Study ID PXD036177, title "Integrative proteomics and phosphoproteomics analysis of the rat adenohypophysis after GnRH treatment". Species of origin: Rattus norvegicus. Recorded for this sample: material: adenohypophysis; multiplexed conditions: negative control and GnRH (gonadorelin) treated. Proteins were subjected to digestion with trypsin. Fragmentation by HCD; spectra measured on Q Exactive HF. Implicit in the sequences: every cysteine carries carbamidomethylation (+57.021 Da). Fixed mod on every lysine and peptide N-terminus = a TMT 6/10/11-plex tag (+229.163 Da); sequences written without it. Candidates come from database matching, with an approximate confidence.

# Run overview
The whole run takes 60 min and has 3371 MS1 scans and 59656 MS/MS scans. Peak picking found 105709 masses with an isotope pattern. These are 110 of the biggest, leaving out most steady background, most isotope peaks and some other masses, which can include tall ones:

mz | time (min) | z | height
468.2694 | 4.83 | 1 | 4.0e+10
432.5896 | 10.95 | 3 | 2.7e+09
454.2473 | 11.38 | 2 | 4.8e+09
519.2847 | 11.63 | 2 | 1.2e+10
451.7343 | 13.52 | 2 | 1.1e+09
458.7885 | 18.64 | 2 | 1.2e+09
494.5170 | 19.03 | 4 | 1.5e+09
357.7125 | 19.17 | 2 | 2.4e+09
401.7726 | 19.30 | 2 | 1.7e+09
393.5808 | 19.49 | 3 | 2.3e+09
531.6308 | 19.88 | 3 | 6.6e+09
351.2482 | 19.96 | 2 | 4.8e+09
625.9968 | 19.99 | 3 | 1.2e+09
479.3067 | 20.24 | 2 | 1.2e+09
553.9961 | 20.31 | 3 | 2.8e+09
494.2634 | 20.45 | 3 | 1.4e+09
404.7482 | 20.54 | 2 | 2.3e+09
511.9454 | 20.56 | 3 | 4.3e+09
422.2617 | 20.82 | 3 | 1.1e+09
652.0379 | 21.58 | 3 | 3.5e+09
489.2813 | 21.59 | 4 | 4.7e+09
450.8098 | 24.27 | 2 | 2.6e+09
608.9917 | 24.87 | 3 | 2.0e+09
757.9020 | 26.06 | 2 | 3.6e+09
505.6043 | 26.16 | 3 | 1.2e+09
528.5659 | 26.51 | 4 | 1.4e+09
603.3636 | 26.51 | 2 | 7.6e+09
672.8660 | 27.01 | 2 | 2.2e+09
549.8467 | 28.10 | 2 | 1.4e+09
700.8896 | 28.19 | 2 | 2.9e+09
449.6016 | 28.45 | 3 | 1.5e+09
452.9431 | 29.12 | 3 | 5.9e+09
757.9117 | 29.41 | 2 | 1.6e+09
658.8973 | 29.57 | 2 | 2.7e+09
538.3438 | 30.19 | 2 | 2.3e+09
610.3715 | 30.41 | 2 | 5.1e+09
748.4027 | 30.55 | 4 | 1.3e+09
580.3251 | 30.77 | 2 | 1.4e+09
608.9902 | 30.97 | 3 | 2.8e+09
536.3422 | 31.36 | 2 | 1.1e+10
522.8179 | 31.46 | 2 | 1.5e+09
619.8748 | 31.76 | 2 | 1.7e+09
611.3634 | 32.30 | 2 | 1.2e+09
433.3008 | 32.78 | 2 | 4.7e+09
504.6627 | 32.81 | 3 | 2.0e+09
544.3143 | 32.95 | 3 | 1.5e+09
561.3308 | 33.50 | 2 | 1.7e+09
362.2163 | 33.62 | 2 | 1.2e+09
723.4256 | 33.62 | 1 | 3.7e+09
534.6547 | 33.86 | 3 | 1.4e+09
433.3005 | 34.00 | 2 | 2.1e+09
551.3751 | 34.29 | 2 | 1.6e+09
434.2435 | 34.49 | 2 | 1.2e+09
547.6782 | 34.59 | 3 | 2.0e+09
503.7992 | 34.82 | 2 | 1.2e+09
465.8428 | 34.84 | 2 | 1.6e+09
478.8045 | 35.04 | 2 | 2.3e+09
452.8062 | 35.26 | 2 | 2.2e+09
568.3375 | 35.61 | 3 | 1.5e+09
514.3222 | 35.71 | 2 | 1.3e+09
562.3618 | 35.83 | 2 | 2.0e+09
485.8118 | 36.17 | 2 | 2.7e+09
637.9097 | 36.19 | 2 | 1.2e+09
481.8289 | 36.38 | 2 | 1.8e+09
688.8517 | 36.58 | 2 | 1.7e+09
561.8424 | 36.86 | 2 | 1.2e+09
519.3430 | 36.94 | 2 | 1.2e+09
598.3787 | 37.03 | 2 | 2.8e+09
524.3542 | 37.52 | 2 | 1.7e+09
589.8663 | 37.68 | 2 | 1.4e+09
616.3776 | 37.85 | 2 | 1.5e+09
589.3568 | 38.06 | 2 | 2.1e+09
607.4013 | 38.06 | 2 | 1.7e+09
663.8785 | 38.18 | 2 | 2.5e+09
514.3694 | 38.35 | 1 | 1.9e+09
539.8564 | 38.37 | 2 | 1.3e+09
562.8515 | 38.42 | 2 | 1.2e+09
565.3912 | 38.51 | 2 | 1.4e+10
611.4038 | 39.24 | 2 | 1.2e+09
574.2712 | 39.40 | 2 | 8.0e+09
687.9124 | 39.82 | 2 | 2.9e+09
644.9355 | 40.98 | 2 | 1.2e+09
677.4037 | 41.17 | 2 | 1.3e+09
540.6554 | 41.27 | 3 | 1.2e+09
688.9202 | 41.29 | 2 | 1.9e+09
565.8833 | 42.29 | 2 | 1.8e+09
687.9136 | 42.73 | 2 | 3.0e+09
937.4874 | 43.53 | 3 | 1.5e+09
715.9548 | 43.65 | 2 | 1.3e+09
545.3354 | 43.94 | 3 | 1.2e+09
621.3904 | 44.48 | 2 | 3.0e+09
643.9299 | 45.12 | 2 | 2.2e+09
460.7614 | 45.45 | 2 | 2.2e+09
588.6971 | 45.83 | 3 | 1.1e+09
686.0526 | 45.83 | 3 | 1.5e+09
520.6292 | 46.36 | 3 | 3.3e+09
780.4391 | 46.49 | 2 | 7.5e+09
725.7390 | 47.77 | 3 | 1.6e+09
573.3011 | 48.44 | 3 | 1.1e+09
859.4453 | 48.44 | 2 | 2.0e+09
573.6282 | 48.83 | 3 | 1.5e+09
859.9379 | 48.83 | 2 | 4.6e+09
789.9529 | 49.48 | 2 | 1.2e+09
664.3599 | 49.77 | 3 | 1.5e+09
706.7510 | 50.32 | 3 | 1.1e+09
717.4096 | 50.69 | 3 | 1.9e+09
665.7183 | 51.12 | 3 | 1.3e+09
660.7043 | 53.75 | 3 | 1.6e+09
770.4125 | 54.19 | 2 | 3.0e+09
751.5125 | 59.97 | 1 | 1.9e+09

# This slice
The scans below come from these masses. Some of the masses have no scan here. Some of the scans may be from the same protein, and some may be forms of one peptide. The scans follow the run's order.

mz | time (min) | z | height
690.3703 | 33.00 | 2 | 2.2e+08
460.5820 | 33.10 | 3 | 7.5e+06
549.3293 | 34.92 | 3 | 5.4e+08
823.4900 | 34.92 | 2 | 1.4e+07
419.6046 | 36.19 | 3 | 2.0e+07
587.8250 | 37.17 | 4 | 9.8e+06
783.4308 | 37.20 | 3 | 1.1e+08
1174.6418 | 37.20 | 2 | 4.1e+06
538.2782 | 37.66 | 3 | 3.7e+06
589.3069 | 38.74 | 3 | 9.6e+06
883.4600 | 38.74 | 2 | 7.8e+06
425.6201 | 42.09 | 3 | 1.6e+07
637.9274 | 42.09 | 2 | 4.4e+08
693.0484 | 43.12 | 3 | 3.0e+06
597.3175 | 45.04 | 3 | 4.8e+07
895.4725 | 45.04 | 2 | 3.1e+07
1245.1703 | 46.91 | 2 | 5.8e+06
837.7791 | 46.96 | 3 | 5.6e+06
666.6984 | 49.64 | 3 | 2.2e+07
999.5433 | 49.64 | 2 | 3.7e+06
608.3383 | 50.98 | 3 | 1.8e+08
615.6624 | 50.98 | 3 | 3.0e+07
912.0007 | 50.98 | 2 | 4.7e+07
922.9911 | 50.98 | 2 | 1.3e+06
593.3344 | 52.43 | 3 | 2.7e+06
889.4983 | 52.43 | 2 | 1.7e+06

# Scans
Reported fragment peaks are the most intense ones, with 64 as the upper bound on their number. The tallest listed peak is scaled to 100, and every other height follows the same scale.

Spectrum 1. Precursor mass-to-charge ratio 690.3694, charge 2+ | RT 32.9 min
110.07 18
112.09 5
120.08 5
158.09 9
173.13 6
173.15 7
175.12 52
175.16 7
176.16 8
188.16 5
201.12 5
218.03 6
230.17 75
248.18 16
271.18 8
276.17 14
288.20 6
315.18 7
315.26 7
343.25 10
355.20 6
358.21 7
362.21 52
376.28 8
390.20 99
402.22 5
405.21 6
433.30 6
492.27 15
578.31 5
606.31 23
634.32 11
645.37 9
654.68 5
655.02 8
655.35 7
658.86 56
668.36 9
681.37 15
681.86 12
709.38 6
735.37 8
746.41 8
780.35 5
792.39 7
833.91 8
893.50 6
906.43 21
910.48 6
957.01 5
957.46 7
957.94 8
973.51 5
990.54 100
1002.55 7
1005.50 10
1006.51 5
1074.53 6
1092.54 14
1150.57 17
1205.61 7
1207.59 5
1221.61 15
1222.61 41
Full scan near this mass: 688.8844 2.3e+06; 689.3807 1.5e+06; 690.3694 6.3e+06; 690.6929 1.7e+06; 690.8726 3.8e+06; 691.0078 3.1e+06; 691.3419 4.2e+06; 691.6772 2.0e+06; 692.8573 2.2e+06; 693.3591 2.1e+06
Suggested sequence: CPFTGNVSIR (prob. 0.99)
Peak assignments: imm(R-17) = 112.09, imm(F) = 120.08, y1-17 = 158.09, int. SI-28 = 173.13, y1 = 175.12, int. SI = 201.12, cleaved tag = 230.17, y2-17 = 271.18, y2 = 288.20, y3-17 = 358.21, a1 = 362.21, b1 = 390.20, b3 = 634.32, y6 = 645.37, parent-18^2 = 681.37, parent-17^2 = 681.86, b4 = 735.37, y7 = 746.41, b5 = 792.39, y8 = 893.50, b6 = 906.43, y9-17 = 973.51, y9 = 990.54, b7 = 1005.50, b8-18 = 1074.53, b8 = 1092.54, b9 = 1205.61

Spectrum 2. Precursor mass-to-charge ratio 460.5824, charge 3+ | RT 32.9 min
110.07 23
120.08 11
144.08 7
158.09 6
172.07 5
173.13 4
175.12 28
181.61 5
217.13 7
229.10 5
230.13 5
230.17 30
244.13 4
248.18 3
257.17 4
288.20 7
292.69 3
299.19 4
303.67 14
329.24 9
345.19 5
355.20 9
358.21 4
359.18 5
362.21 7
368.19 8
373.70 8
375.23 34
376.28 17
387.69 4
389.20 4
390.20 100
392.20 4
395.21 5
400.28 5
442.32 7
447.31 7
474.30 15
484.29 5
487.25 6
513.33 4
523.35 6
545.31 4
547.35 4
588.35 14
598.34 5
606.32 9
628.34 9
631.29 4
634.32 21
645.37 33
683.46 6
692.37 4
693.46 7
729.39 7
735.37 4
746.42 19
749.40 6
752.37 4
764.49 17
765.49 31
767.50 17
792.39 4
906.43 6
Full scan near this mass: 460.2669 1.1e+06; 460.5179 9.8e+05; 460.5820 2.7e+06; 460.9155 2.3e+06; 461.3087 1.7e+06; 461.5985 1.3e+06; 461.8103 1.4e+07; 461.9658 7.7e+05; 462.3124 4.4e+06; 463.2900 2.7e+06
The same neutral mass as scan 1, at another charge and at about the same time. Shared peaks include that scan's b3, b4, b5, b6, y1, y2, y6 and y7.
Suggested sequence: CPFTGNVSIR (prob. 0.99)
Peak assignments: imm(F) = 120.08, y1-17 = 158.09, int. GN = 172.07, y1 = 175.12, cleaved tag = 230.17, y2 = 288.20, y3-17 = 358.21, a1 = 362.21, y3 = 375.23, b1 = 390.20, y4 = 474.30, b2 = 487.25, y5 = 588.35, a3 = 606.32, y6-17 = 628.34, b3 = 634.32, y6 = 645.37, y7-17 = 729.39, b4 = 735.37, y7 = 746.42, b5 = 792.39, b6 = 906.43

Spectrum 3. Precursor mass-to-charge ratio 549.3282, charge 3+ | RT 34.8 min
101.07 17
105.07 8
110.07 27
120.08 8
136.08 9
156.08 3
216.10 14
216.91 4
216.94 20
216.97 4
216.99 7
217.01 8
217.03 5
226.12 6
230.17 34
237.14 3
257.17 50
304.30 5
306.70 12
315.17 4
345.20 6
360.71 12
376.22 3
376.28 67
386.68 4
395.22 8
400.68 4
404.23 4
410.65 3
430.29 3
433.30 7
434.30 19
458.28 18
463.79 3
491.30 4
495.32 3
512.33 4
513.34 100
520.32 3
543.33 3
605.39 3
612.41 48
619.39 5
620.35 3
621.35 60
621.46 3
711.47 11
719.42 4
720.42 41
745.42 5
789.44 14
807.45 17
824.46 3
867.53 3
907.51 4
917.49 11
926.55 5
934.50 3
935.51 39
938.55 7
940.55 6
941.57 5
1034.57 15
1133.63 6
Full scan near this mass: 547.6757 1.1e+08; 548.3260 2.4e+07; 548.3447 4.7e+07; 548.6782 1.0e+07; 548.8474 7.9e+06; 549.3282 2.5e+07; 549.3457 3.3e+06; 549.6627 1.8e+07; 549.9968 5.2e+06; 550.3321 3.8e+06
Suggested sequence: DLYVSQVVHK (prob. 0.99)
Peak assignments: imm(Q) = 101.07, imm(H) = 110.07, imm(Y) = 136.08, int. SQ = 216.10, cleaved tag = 230.17, int. VH = 237.14, y2^2 = 257.17, y3^2 = 306.70, int. VSQ = 315.17, b1 = 345.20, int. LYV = 376.22, y1 = 376.28, a2 = 430.29, b2 = 458.28, y6^2 = 463.79, y2-18 = 495.32, y2 = 513.34, y3 = 612.41, b3 = 621.35, y4 = 711.47, b4 = 720.42, b5-18 = 789.44, b5 = 807.45, a6 = 907.51, b6-18 = 917.49, b6 = 935.51, b7 = 1034.57, b8 = 1133.63

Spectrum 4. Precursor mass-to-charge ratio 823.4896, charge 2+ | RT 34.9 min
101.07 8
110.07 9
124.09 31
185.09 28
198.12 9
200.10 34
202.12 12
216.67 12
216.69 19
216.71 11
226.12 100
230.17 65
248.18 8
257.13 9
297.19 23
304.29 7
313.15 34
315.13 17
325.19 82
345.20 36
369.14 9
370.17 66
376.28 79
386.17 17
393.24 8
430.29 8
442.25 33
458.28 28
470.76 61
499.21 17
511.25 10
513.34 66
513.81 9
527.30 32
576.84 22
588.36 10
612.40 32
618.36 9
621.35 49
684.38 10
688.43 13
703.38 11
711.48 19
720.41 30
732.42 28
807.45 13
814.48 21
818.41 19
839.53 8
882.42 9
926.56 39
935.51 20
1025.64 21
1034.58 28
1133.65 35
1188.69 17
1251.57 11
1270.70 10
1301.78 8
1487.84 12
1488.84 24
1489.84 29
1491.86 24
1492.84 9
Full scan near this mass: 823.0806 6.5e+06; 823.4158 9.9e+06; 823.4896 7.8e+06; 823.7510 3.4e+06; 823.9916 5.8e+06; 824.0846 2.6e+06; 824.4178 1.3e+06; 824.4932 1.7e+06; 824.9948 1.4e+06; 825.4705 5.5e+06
Same neutral mass as scan 3, in a different charge state and at about the same time. Recurring here: scan 3's b5, b6, b7, b8, y1, y2, y3 and y4.
Suggested sequence: DLYVSQVVHK (prob. 0.99)
Peak assignments: imm(Q) = 101.07, imm(H) = 110.07, cleaved tag = 230.17, b1 = 345.20, y1 = 376.28, a2 = 430.29, b2 = 458.28, y2 = 513.34, y3 = 612.40, b3 = 621.35, y4 = 711.48, b4 = 720.41, b5 = 807.45, parent-18^2 = 814.48, y5 = 839.53, y6 = 926.56, b6 = 935.51, y7 = 1025.64, b7 = 1034.58, b8 = 1133.65, y8 = 1188.69, b9 = 1270.70, y9 = 1301.78

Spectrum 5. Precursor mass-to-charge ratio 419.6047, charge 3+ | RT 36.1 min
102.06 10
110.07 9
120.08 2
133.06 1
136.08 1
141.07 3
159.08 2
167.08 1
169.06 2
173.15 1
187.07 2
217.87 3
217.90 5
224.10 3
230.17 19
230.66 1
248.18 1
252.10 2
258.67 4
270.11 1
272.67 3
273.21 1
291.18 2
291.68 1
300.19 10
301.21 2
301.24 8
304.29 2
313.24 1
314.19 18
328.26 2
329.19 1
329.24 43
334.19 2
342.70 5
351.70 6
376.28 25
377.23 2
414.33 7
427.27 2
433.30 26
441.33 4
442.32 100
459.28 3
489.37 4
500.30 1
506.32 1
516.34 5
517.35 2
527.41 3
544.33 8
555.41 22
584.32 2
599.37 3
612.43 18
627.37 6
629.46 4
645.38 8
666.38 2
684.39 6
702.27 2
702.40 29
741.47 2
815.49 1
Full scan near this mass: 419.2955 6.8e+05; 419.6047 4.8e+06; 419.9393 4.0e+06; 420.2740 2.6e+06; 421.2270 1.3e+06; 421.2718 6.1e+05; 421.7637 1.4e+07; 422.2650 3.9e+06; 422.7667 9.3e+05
Suggested sequence: VLLGET(-h2o)GK (prob. 0.80); or VLIGET(-h2o)GK (prob. 0.10)
Peak assignments for the leading candidate: imm(E) = 102.06, int. T(-h2o)G = 141.07, int. GE-28 = 159.08, int. GE-18 = 169.06, int. GE = 187.07, cleaved tag = 230.17, int. GET(-h2o)-18 = 252.10, y3^2 = 258.67, int. GET(-h2o) = 270.11, a1 = 301.24, y4-18^2 = 314.19, b1 = 329.24, y5-18^2 = 342.70, y5^2 = 351.70, y1 = 376.28, a2 = 414.33, y2 = 433.30, b2 = 442.32, y3 = 516.34, a3 = 527.41, b3 = 555.41, b4 = 612.43, y4-18 = 627.37, y4 = 645.38, y5-18 = 684.39, y5 = 702.40, b5 = 741.47, y6 = 815.49

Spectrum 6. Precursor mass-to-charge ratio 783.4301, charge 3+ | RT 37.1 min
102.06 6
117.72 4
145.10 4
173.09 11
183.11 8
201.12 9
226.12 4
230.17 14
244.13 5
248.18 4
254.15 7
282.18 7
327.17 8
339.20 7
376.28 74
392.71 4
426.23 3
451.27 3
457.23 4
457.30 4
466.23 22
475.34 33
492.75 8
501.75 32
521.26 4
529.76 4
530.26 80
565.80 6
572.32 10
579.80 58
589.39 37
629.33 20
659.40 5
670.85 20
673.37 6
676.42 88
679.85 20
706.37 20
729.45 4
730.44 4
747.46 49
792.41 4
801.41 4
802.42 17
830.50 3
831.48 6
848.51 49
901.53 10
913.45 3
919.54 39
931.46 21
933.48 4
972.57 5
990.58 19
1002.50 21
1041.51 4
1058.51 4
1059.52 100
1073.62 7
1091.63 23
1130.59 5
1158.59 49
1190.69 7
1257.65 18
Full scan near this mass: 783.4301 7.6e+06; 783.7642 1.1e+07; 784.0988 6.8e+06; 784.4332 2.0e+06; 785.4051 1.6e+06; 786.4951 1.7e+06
Suggested sequence: QVDTEEAGVVTAATASNVK (prob. 0.99)
Peak assignments: imm(E) = 102.06, int. TA-28 = 145.10, int. TA = 173.09, int. VT-18 = 183.11, int. VT = 201.12, int. TAA-18 = 226.12, cleaved tag = 230.17, int. TAA = 244.13, y1 = 376.28, y7-18^2 = 451.27, b2 = 457.30, y2 = 475.34, b3 = 572.32, y3 = 589.39, y4-17 = 659.40, b4 = 673.37, y4 = 676.42, y5-18 = 729.45, y5-17 = 730.44, y5 = 747.46, b5 = 802.42, y6-18 = 830.50, y6-17 = 831.48, y6 = 848.51, y7-18 = 901.53, b6-18 = 913.45, y7 = 919.54, b6 = 931.46, y8-18 = 972.57, y8 = 990.58, b7 = 1002.50, b8-18 = 1041.51, b8 = 1059.52, y9-18 = 1073.62, y9 = 1091.63, a9 = 1130.59, b9 = 1158.59, y10 = 1190.69, b10 = 1257.65

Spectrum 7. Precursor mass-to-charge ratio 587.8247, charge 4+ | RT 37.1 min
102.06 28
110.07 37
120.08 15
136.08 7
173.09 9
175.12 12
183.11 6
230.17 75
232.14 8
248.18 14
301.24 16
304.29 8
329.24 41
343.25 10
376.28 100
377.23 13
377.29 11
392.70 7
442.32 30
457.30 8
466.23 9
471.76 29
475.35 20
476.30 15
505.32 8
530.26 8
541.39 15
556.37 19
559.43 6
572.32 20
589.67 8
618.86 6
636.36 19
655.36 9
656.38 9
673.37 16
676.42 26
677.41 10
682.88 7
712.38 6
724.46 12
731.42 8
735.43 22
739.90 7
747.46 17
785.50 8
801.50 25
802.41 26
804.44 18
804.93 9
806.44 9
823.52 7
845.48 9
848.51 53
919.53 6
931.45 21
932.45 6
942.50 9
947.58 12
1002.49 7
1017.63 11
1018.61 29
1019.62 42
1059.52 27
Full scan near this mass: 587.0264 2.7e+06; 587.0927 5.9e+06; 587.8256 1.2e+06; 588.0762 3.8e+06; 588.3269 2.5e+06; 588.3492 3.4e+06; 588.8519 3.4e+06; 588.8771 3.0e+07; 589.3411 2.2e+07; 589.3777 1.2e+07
The same neutral mass as scan 6, at another charge and at about the same time. Shared peaks include scan 6's b7, b8, y1, y2, y4, y5, y6 and y7.
Suggested sequence: QVDTEEAGVVTAATASNVK (prob. 0.95)
Peak assignments: imm(E) = 102.06, cleaved tag = 230.17, y1 = 376.28, b2 = 457.30, y2 = 475.35, b3 = 572.32, b4-18 = 655.36, b4 = 673.37, y4 = 676.42, y5 = 747.46, b5 = 802.41, y6 = 848.51, y7 = 919.53, b6 = 931.45, b7 = 1002.49, b8 = 1059.52

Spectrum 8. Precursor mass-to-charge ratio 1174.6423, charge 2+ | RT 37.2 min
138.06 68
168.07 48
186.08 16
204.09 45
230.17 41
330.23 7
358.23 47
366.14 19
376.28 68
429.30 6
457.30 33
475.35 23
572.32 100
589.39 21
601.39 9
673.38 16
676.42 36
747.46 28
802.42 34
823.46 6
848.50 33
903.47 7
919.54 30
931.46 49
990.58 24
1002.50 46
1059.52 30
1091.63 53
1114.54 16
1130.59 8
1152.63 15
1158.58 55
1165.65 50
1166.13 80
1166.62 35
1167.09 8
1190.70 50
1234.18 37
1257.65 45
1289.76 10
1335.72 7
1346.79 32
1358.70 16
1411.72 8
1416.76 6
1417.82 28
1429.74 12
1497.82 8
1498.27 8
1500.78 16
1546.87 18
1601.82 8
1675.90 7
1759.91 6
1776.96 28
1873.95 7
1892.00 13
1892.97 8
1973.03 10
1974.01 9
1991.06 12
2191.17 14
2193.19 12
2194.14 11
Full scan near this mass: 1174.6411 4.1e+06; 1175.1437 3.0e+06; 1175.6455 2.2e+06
Same neutral mass as scan 7, in a different charge state and at about the same time. Recurring here: that scan's b7, b8, y1, y2, y4, y5, y6 and y7.
Suggested sequence: QVDTEEAGVVTAATASNVK (prob. 0.99)
Peak assignments: cleaved tag = 230.17, a1 = 330.23, b1 = 358.23, y1 = 376.28, a2 = 429.30, b2 = 457.30, y2 = 475.35, b3 = 572.32, y3 = 589.39, b4 = 673.38, y4 = 676.42, y5 = 747.46, b5 = 802.42, y6 = 848.50, a6 = 903.47, y7 = 919.54, b6 = 931.46, y8 = 990.58, b7 = 1002.50, b8 = 1059.52, y9 = 1091.63, a9 = 1130.59, b9 = 1158.58, parent-17^2 = 1166.13, y10 = 1190.70, b10 = 1257.65, y11 = 1289.76, y12 = 1346.79, b11 = 1358.70, b12-18 = 1411.72, y13 = 1417.82, b12 = 1429.74, b13 = 1500.78, y14 = 1546.87, b14 = 1601.82, y15 = 1675.90, b16 = 1759.91, y16 = 1776.96, b17 = 1873.95, y17 = 1892.00, y18 = 1991.06

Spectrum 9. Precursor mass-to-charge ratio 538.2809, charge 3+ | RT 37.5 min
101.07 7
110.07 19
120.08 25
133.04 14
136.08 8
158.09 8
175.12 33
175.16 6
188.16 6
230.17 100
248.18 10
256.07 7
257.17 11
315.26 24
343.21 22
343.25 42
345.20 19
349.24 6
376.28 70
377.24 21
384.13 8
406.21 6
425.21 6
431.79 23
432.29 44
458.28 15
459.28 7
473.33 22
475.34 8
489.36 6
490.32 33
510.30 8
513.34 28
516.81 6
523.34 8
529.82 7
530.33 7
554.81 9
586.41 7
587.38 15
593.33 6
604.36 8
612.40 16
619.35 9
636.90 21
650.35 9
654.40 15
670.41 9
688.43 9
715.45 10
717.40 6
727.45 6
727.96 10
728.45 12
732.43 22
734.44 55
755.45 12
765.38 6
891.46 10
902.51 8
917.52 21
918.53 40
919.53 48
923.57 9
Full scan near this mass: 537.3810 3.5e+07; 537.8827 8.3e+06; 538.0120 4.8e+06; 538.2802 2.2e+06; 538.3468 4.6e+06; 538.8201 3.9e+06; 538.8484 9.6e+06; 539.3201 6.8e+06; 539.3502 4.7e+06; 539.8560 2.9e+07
Suggested sequence: FPLTCDGCGK (prob. 0.99)
Peak assignments: imm(F) = 120.08, imm(C(cam)) = 133.04, cleaved tag = 230.17, a1 = 349.24, y1 = 376.28, b1 = 377.24, b3 = 587.38, y3 = 593.33, y4 = 650.35, b4-18 = 670.41, b4 = 688.43, y5 = 765.38

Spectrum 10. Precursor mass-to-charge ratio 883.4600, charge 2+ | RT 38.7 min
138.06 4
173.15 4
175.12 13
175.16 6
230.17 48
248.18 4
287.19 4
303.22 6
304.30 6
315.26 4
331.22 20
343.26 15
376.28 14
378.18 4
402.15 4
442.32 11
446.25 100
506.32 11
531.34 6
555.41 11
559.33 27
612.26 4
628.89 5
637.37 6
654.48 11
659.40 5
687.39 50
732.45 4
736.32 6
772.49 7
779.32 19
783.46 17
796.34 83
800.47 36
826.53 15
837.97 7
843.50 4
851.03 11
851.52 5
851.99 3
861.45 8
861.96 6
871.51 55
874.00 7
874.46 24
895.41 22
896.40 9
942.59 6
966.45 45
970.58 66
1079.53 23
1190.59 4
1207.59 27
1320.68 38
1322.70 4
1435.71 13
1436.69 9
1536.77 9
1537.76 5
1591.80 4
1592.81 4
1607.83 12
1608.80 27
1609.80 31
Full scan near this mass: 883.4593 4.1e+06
Suggested sequence: TDIQIAVPSGCYGR (prob. 0.99)
Peak assignments: y1 = 175.12, cleaved tag = 230.17, a1 = 303.22, b1 = 331.22, y3-17 = 378.18, int. PSGC = 402.15, b2 = 446.25, a3 = 531.34, b3 = 559.33, y5 = 612.26, b4 = 687.39, y7-17 = 779.32, y7 = 796.34, b5 = 800.47, b6 = 871.51, parent-18^2 = 874.46, y8 = 895.41, a7 = 942.59, y9 = 966.45, b7 = 970.58, y10 = 1079.53, y11 = 1207.59, y12 = 1320.68, y13 = 1435.71, b13 = 1591.80, b13 iso1 = 1592.81

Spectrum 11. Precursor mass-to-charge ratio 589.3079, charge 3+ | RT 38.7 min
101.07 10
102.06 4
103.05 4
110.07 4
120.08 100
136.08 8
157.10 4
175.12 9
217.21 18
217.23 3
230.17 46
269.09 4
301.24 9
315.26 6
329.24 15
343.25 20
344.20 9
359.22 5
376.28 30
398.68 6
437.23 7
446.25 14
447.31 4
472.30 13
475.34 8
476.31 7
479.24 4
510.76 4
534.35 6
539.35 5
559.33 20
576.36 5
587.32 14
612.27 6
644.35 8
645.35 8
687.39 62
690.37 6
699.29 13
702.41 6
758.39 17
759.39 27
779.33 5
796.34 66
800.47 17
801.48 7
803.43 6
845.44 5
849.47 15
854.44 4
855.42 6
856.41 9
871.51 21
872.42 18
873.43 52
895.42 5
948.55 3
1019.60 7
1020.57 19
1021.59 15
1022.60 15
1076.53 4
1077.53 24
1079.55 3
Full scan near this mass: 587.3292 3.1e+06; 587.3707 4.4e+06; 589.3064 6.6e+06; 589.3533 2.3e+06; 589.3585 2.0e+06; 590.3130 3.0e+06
The same neutral mass as scan 10, at another charge and at about the same time. Shared peaks include scan 10's b4, b5, b6, y1, y5, y7, y8 and y10.
Suggested sequence: TDIQIAVPSGCYGR (prob. 0.99)
Peak assignments: imm(Q) = 101.07, imm(Y) = 136.08, y1 = 175.12, cleaved tag = 230.17, y7^2 = 398.68, b2 = 446.25, y13^3 = 479.24, b3 = 559.33, y5 = 612.27, b4 = 687.39, y6 = 699.29, y7-17 = 779.33, y7 = 796.34, b5 = 800.47, b6 = 871.51, y8 = 895.42, y10 = 1079.55

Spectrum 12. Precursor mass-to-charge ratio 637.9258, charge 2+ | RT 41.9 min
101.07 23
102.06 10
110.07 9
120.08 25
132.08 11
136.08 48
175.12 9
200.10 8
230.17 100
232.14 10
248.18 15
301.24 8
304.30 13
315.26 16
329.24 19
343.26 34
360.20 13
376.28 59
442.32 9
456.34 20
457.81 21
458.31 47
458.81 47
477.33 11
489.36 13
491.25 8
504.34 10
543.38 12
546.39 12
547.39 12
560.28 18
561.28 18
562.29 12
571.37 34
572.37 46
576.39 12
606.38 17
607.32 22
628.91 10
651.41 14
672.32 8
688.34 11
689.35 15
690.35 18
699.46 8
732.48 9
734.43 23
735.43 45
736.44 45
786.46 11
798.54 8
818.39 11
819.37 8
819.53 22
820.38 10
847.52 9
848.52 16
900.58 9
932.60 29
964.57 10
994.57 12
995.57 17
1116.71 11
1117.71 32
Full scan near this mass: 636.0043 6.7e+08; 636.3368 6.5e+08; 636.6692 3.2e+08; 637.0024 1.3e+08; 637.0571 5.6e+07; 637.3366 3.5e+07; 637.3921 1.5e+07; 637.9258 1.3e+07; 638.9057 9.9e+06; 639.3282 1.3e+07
Suggested sequence: ILSGVVTK (prob. 0.99)
Peak assignments: cleaved tag = 230.17, a1 = 315.26, b1 = 343.26, y1 = 376.28, b2 = 456.34, y2 = 477.33, b3 = 543.38, y3 = 576.39, parent-18^2 = 628.91, b5 = 699.46, y5 = 732.48, b6 = 798.54, y7 = 932.60

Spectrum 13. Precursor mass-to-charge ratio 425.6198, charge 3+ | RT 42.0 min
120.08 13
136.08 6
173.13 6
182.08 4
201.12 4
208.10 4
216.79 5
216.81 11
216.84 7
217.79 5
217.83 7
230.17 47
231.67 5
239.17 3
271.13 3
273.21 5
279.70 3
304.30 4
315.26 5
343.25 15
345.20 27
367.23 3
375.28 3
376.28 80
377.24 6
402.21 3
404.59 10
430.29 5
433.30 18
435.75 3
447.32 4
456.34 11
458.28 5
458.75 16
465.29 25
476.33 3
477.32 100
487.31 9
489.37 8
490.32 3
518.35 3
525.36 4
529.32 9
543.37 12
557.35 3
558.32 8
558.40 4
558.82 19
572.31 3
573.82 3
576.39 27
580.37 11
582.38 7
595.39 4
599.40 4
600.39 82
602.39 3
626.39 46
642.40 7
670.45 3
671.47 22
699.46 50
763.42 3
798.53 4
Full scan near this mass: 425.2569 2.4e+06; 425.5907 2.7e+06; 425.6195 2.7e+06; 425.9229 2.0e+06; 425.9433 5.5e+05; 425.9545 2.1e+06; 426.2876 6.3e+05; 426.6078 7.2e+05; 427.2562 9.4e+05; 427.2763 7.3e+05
The same neutral mass as scan 12, in a different charge state and at about the same time. The peaks in common include that scan's b1, b2, b3, b5, b6, y1, y2 and y3.
Suggested sequence: ILSGVVTK (prob. 0.99)
Peak assignments: int. LS-28 = 173.13, int. LS = 201.12, cleaved tag = 230.17, y2^2 = 239.17, y3-18^2 = 279.70, a1 = 315.26, b1 = 343.25, y1 = 376.28, b2 = 456.34, y2 = 477.32, b3-18 = 525.36, b3 = 543.37, y3 = 576.39, b4-18 = 582.38, b4 = 600.39, a5 = 671.47, b5 = 699.46, b6 = 798.53

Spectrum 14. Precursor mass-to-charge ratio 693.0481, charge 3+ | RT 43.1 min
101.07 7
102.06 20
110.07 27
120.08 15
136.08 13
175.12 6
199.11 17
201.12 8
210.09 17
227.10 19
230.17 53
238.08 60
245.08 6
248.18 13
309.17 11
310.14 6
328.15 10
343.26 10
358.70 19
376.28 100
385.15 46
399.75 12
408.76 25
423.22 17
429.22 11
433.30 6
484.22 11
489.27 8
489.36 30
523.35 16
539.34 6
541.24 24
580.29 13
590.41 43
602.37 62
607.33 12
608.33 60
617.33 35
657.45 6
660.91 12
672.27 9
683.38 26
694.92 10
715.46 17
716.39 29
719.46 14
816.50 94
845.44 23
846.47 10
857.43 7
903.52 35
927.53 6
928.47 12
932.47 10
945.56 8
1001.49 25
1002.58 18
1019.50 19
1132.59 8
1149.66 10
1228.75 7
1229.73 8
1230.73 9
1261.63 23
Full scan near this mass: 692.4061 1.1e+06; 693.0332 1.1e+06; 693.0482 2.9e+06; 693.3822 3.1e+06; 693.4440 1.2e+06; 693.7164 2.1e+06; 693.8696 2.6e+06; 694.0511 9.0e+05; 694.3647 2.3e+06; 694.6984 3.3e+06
Suggested sequence: MQQVESSLQ(deam)PETLK (prob. 0.99)
Peak assignments: imm(Q) = 101.07, imm(E) = 102.06, int. Q(deam)P-28 = 199.11, int. SL = 201.12, int. Q(deam)P = 227.10, cleaved tag = 230.17, int. PET-18 = 310.14, int. PET = 328.15, y1 = 376.28, y5-18^2 = 399.75, y5^2 = 408.76, b2 = 489.27, y2 = 489.36, y3 = 590.41, y9-17^2 = 608.33, b3 = 617.33, b4 = 716.39, y4 = 719.46, y5 = 816.50, b5 = 845.44, y6-18 = 927.53, b6 = 932.47, y6 = 945.56, b7-18 = 1001.49, b7 = 1019.50, b8 = 1132.59, b9 = 1261.63

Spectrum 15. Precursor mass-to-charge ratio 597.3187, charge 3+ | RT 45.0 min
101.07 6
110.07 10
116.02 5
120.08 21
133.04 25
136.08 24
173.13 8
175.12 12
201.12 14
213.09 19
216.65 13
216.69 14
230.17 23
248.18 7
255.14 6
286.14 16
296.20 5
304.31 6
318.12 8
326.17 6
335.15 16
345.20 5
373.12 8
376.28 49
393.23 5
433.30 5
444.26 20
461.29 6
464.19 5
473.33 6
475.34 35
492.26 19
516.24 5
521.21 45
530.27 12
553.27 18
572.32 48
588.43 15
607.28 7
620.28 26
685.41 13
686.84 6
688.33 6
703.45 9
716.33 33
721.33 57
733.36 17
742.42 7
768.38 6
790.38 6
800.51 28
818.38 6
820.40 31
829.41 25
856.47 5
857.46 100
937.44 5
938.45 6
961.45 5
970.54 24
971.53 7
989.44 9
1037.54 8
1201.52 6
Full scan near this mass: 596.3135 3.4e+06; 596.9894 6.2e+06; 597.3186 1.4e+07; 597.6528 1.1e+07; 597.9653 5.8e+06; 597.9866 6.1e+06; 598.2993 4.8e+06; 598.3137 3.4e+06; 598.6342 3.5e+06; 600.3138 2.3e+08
Suggested sequence: DVQIGDIVTVGECR (prob. 0.99)
Peak assignments: imm(Q) = 101.07, imm(C(cam)) = 133.04, int. VT-28 = 173.13, y1 = 175.12, int. VT = 201.12, cleaved tag = 230.17, int. IGD = 286.14, y2-17 = 318.12, y2 = 335.15, b1 = 345.20, b2 = 444.26, y3 = 464.19, y9-17^2 = 516.24, y4 = 521.21, y10^2 = 553.27, b3 = 572.32, y5 = 620.28, b4 = 685.41, y6 = 721.33, b5 = 742.42, y7 = 820.40, b6 = 857.46, b7 = 970.54

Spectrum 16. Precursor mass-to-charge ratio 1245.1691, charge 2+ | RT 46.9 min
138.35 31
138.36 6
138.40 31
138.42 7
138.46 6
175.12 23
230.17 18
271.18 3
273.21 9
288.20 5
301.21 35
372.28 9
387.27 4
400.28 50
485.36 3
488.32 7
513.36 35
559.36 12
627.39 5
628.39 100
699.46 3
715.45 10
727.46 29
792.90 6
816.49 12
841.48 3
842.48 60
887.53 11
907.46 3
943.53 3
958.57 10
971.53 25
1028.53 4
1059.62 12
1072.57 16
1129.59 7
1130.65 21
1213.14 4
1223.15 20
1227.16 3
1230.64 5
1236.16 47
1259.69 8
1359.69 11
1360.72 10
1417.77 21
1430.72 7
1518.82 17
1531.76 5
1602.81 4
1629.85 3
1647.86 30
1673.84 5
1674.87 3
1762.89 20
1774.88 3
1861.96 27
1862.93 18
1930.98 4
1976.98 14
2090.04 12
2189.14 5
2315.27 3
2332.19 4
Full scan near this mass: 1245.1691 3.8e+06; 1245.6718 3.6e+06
Suggested sequence: AVLDVDETGTEATAATGVATVIR (prob. 0.99)
Peak assignments: y1 = 175.12, cleaved tag = 230.17, y2-17 = 271.18, a1 = 273.21, y2 = 288.20, b1 = 301.21, a2 = 372.28, y3 = 387.27, b2 = 400.28, a3 = 485.36, y4 = 488.32, b3 = 513.36, y5 = 559.36, b4 = 628.39, a5 = 699.46, y7 = 715.45, b5 = 727.46, y8 = 816.49, b6 = 842.48, y9 = 887.53, a7 = 943.53, y10 = 958.57, b7 = 971.53, y11 = 1059.62, b8 = 1072.57, b9 = 1129.59, y12 = 1130.65, b10 = 1230.64, parent-18^2 = 1236.16, y13 = 1259.69, b11 = 1359.69, y15 = 1417.77, b12 = 1430.72, y16 = 1518.82, b13 = 1531.76, b14 = 1602.81, y17-18 = 1629.85, y17 = 1647.86, b15 = 1673.84, y18 = 1762.89, b16 = 1774.88, y19 = 1861.96, b18 = 1930.98, y20 = 1976.98, y22 = 2189.14

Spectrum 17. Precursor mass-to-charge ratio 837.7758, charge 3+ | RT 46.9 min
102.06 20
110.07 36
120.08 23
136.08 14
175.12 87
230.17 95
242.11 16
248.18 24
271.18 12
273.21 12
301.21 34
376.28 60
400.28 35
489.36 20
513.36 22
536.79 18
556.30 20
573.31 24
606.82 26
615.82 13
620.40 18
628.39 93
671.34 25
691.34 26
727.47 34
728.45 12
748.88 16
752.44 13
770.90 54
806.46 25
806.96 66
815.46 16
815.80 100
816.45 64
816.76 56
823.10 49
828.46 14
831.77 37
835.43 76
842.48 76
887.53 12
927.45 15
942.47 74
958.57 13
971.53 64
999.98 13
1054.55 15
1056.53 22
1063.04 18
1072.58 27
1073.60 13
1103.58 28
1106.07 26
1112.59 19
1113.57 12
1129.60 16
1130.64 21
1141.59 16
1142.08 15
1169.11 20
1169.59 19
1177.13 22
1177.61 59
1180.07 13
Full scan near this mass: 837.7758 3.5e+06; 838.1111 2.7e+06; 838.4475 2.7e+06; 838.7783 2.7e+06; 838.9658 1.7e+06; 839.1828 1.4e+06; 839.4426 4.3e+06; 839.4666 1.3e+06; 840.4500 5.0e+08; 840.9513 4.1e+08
Compared with scan 16, this peptide measures about 21.98 Da heavier. Recurring here: scan 16's b4, b6, b7, b8, b9, y1, y9 and y10.
Suggested sequence: AVLDVDETGTEATAATGVATVIR + a sodium ion in place of a proton (+21.982 Da) (site open) (prob. 0.90)
Peak assignments: imm(E) = 102.06, y1 = 175.12, cleaved tag = 230.17, y2-17 = 271.18, a1 = 273.21, b1 = 301.21, b2 = 400.28, b3 = 513.36, b4 = 628.39, y16^2 = 770.90, parent-18^3 = 831.77, y17^2 = 835.43, b6 = 842.48, y9 = 887.53, y19^2 = 942.47, y10 = 958.57, b7 = 971.53, y21^2 = 1056.53, b8 = 1072.58, y22^2 = 1106.07, b9 = 1129.60

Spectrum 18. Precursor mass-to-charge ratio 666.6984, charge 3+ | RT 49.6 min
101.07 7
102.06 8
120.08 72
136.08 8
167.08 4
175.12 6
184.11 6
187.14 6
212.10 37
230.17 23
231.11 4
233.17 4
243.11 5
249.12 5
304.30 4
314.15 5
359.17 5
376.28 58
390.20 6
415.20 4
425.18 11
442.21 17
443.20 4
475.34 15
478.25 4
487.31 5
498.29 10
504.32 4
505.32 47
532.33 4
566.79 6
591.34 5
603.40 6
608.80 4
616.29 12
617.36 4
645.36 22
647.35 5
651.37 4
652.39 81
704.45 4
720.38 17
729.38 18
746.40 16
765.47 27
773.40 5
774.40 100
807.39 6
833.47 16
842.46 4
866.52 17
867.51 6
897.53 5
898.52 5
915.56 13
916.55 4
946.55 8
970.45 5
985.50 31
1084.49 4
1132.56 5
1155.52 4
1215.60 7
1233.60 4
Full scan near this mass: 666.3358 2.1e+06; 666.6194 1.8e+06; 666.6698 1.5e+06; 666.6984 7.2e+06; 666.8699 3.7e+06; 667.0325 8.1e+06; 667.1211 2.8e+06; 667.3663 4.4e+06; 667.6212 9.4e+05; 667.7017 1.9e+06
Suggested sequence: PGGGFEPNFTLFEK (prob. 0.99)
Peak assignments: imm(E) = 102.06, imm(F) = 120.08, int. PN-28 = 184.11, int. PN = 212.10, cleaved tag = 230.17, int. FT-18 = 231.11, int. FT = 249.12, int. PNF = 359.17, y1 = 376.28, int. LFE = 390.20, y2-18 = 487.31, b4 = 498.29, y2 = 505.32, a5 = 617.36, b5 = 645.36, y3 = 652.39, a6 = 746.40, y4 = 765.47, b6 = 774.40, y5 = 866.52, b8 = 985.50, b9 = 1132.56, b10-18 = 1215.60, b10 = 1233.60

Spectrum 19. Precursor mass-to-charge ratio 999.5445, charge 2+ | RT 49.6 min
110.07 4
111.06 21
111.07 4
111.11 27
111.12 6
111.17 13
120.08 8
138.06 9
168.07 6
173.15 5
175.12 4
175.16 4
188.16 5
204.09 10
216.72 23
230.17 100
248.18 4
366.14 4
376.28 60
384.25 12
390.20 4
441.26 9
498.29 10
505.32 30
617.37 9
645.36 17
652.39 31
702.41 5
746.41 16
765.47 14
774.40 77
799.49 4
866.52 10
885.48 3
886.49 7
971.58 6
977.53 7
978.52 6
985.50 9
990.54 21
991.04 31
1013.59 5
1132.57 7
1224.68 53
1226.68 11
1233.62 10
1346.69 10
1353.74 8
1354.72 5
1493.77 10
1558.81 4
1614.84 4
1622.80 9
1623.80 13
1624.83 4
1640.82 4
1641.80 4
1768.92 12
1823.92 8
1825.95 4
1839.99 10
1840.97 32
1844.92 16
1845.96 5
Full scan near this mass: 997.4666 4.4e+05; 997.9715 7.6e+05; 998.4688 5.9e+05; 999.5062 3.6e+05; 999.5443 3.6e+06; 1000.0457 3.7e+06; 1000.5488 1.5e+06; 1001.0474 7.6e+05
Same neutral mass as scan 18, at another charge and at about the same time. Shared peaks include that scan's b8, b9, b10, y1, y2, y3, y4 and y5.
Suggested sequence: PGGGFEPNFTLFEK (prob. 0.99)
Peak assignments: imm(F) = 120.08, cleaved tag = 230.17, y1 = 376.28, b2 = 384.25, int. LFE = 390.20, b3 = 441.26, b4 = 498.29, y2 = 505.32, a5 = 617.37, b5 = 645.36, y3 = 652.39, a6 = 746.41, y4 = 765.47, b6 = 774.40, y5 = 866.52, b8 = 985.50, parent-18^2 = 990.54, parent-17^2 = 991.04, y6 = 1013.59, b9 = 1132.57, y8 = 1224.68, b10 = 1233.62, b11 = 1346.69, y9 = 1353.74, b12 = 1493.77, y12 = 1614.84, b13 = 1622.80, b13 iso1 = 1623.80

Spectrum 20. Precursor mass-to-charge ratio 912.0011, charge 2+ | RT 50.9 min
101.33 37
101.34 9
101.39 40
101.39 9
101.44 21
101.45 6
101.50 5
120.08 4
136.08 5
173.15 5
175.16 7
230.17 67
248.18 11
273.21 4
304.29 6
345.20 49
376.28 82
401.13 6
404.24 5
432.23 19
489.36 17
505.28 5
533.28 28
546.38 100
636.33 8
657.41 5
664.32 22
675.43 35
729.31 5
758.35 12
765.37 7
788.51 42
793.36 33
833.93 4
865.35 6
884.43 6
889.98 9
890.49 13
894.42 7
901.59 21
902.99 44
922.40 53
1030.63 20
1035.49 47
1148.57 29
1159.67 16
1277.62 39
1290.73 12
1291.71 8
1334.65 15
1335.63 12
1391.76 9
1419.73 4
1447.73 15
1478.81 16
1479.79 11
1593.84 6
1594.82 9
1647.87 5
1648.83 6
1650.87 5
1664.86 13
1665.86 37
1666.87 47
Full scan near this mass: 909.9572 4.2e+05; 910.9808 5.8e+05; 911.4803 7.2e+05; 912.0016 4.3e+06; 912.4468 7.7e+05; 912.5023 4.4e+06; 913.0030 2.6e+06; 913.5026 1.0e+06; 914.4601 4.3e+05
Suggested sequence: DSTMEEILEGLK (prob. 0.99)
Peak assignments: cleaved tag = 230.17, b1 = 345.20, y1 = 376.28, a2 = 404.24, b2 = 432.23, y2 = 489.36, a3 = 505.28, b3 = 533.28, y3 = 546.38, a4 = 636.33, y4-18 = 657.41, b4 = 664.32, y4 = 675.43, a5 = 765.37, y5 = 788.51, b5 = 793.36, y6 = 901.59, parent-18^2 = 902.99, b6 = 922.40, y7 = 1030.63, b7 = 1035.49, b8 = 1148.57, y8 = 1159.67, b9 = 1277.62, y9 = 1290.73, b10 = 1334.65, y10 = 1391.76, a11 = 1419.73, b11 = 1447.73, y11 = 1478.81

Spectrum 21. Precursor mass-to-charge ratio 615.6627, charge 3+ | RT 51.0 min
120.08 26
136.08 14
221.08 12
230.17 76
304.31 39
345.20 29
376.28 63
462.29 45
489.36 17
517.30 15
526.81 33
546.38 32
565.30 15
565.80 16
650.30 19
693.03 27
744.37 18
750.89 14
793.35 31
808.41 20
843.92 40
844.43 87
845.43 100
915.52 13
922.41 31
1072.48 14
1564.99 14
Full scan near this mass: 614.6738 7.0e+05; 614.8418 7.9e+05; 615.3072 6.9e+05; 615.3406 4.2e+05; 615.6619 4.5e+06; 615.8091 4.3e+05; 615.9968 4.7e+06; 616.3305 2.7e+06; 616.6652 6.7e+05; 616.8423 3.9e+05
Against scan 20, the neutral mass is about 21.98 Da heavier. Recurring here: that scan's b1, b5, b6, y1, y2 and y3.
Suggested sequence: DSTMEEILEGLK, carrying a sodium ion in place of a proton (+21.982 Da) at an undetermined site (prob. 0.90)
Peak assignments: cleaved tag = 230.17, b1 = 345.20, y1 = 376.28, y6^2 = 462.29, y2 = 489.36, y7^2 = 526.81, y3 = 546.38, y11^2 = 750.89, b5 = 793.35, b6 = 922.41

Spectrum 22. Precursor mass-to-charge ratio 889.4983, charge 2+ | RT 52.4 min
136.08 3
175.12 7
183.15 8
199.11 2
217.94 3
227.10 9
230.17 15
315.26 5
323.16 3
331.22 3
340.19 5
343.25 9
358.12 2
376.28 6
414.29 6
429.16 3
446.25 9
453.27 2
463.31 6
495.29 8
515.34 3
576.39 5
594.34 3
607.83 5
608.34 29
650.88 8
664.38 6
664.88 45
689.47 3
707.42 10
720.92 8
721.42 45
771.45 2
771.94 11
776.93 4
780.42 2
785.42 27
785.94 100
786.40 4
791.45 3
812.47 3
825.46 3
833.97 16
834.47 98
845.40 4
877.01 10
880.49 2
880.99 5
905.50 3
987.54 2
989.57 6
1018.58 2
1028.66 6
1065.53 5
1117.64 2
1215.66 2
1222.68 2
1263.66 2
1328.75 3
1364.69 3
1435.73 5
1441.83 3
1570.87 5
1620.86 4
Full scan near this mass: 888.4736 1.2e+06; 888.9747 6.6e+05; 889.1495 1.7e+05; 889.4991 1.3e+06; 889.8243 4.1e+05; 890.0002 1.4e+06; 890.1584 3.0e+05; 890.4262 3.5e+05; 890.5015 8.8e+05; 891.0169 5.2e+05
Suggested sequence: IATFENIVCVLNR (prob. 0.90)
Peak assignments: y1 = 175.12, cleaved tag = 230.17, a1 = 315.26, b1 = 343.25, b2 = 414.29, b3 = 515.34, b5 = 791.45, parent-18^2 = 880.49, parent-17^2 = 880.99, b6 = 905.50, y8 = 987.54, b7 = 1018.58, b8 = 1117.64, y10 = 1263.66, y11 = 1364.69, y12 = 1435.73

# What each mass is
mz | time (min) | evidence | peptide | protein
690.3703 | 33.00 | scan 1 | CPFTGNVSIR | Rps11
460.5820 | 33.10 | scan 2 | CPFTGNVSIR | Rps11
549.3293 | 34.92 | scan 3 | DLYVSQVVHK | Serpina3l (or a close relative)
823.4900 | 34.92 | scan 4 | DLYVSQVVHK | Serpina3l (or a close relative)
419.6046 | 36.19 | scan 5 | VLLGET(-h2o)GK (I or L uncertain) | Rps11
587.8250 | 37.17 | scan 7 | QVDTEEAGVVTAATASNVK | Psip1
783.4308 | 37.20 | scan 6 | QVDTEEAGVVTAATASNVK | Psip1
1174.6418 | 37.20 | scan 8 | QVDTEEAGVVTAATASNVK | Psip1
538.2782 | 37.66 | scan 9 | FPLTCDGCGK | Traf2
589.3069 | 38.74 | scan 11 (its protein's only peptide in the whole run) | TDIQIAVPSGCYGR | Plg (rests on one peptide)
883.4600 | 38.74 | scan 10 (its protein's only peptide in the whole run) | TDIQIAVPSGCYGR | Plg (rests on one peptide)
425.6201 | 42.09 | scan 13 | ILSGVVTK | Rps11
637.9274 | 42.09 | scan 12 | ILSGVVTK | Rps11
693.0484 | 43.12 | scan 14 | MQQVESSLQ(deam)PETLK | Serpina3l (or a close relative)
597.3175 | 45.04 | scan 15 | DVQIGDIVTVGECR | Rps11
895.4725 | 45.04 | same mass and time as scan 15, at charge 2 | DVQIGDIVTVGECR | Rps11
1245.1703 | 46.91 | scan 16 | AVLDVDETGTEATAATGVATVIR | Serpina3l
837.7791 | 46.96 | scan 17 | AVLDVDETGTEATAATGVATVIR + a sodium ion in place of a proton (+21.982 Da) (site open) | Serpina3l
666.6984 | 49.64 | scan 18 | PGGGFEPNFTLFEK | Gpx1
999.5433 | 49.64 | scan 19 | PGGGFEPNFTLFEK | Gpx1
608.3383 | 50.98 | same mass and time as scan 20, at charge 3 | DSTMEEILEGLK | Serpina3l
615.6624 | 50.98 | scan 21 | DSTMEEILEGLK + a sodium ion in place of a proton (+21.982 Da) (site open) | Serpina3l
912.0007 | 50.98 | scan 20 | DSTMEEILEGLK | Serpina3l
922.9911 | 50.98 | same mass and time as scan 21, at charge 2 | DSTMEEILEGLK and a sodium ion in place of a proton (+21.982 Da), position not fixed by the fragments | Serpina3l
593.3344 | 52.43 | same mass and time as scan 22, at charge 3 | IATFENIVCVLNR | Traf2
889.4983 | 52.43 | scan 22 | IATFENIVCVLNR | Traf2

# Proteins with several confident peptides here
- Scans 1, 2, 5, 12, 13 and 15: 4 peptides of Small ribosomal subunit protein uS17 (Rps11, P62282). These scans cover residues 23-30, 60-69, 72-79 and 119-132 of its 158 residues.
- Scans 3, 4, 14, 16, 17, 20 and 21: 4 peptides of Serine protease inhibitor A3L (Serpina3l, P05544). These scans cover residues 89-100, 280-293 and 347-379 of its 413 residues. 2 of the peptides could also come from a close relative.
- Scans 9 and 22: 2 peptides of TNF receptor-associated factor (Traf2, B5DFH7). These scans cover residues 202-211 and 292-304 of its 514 residues.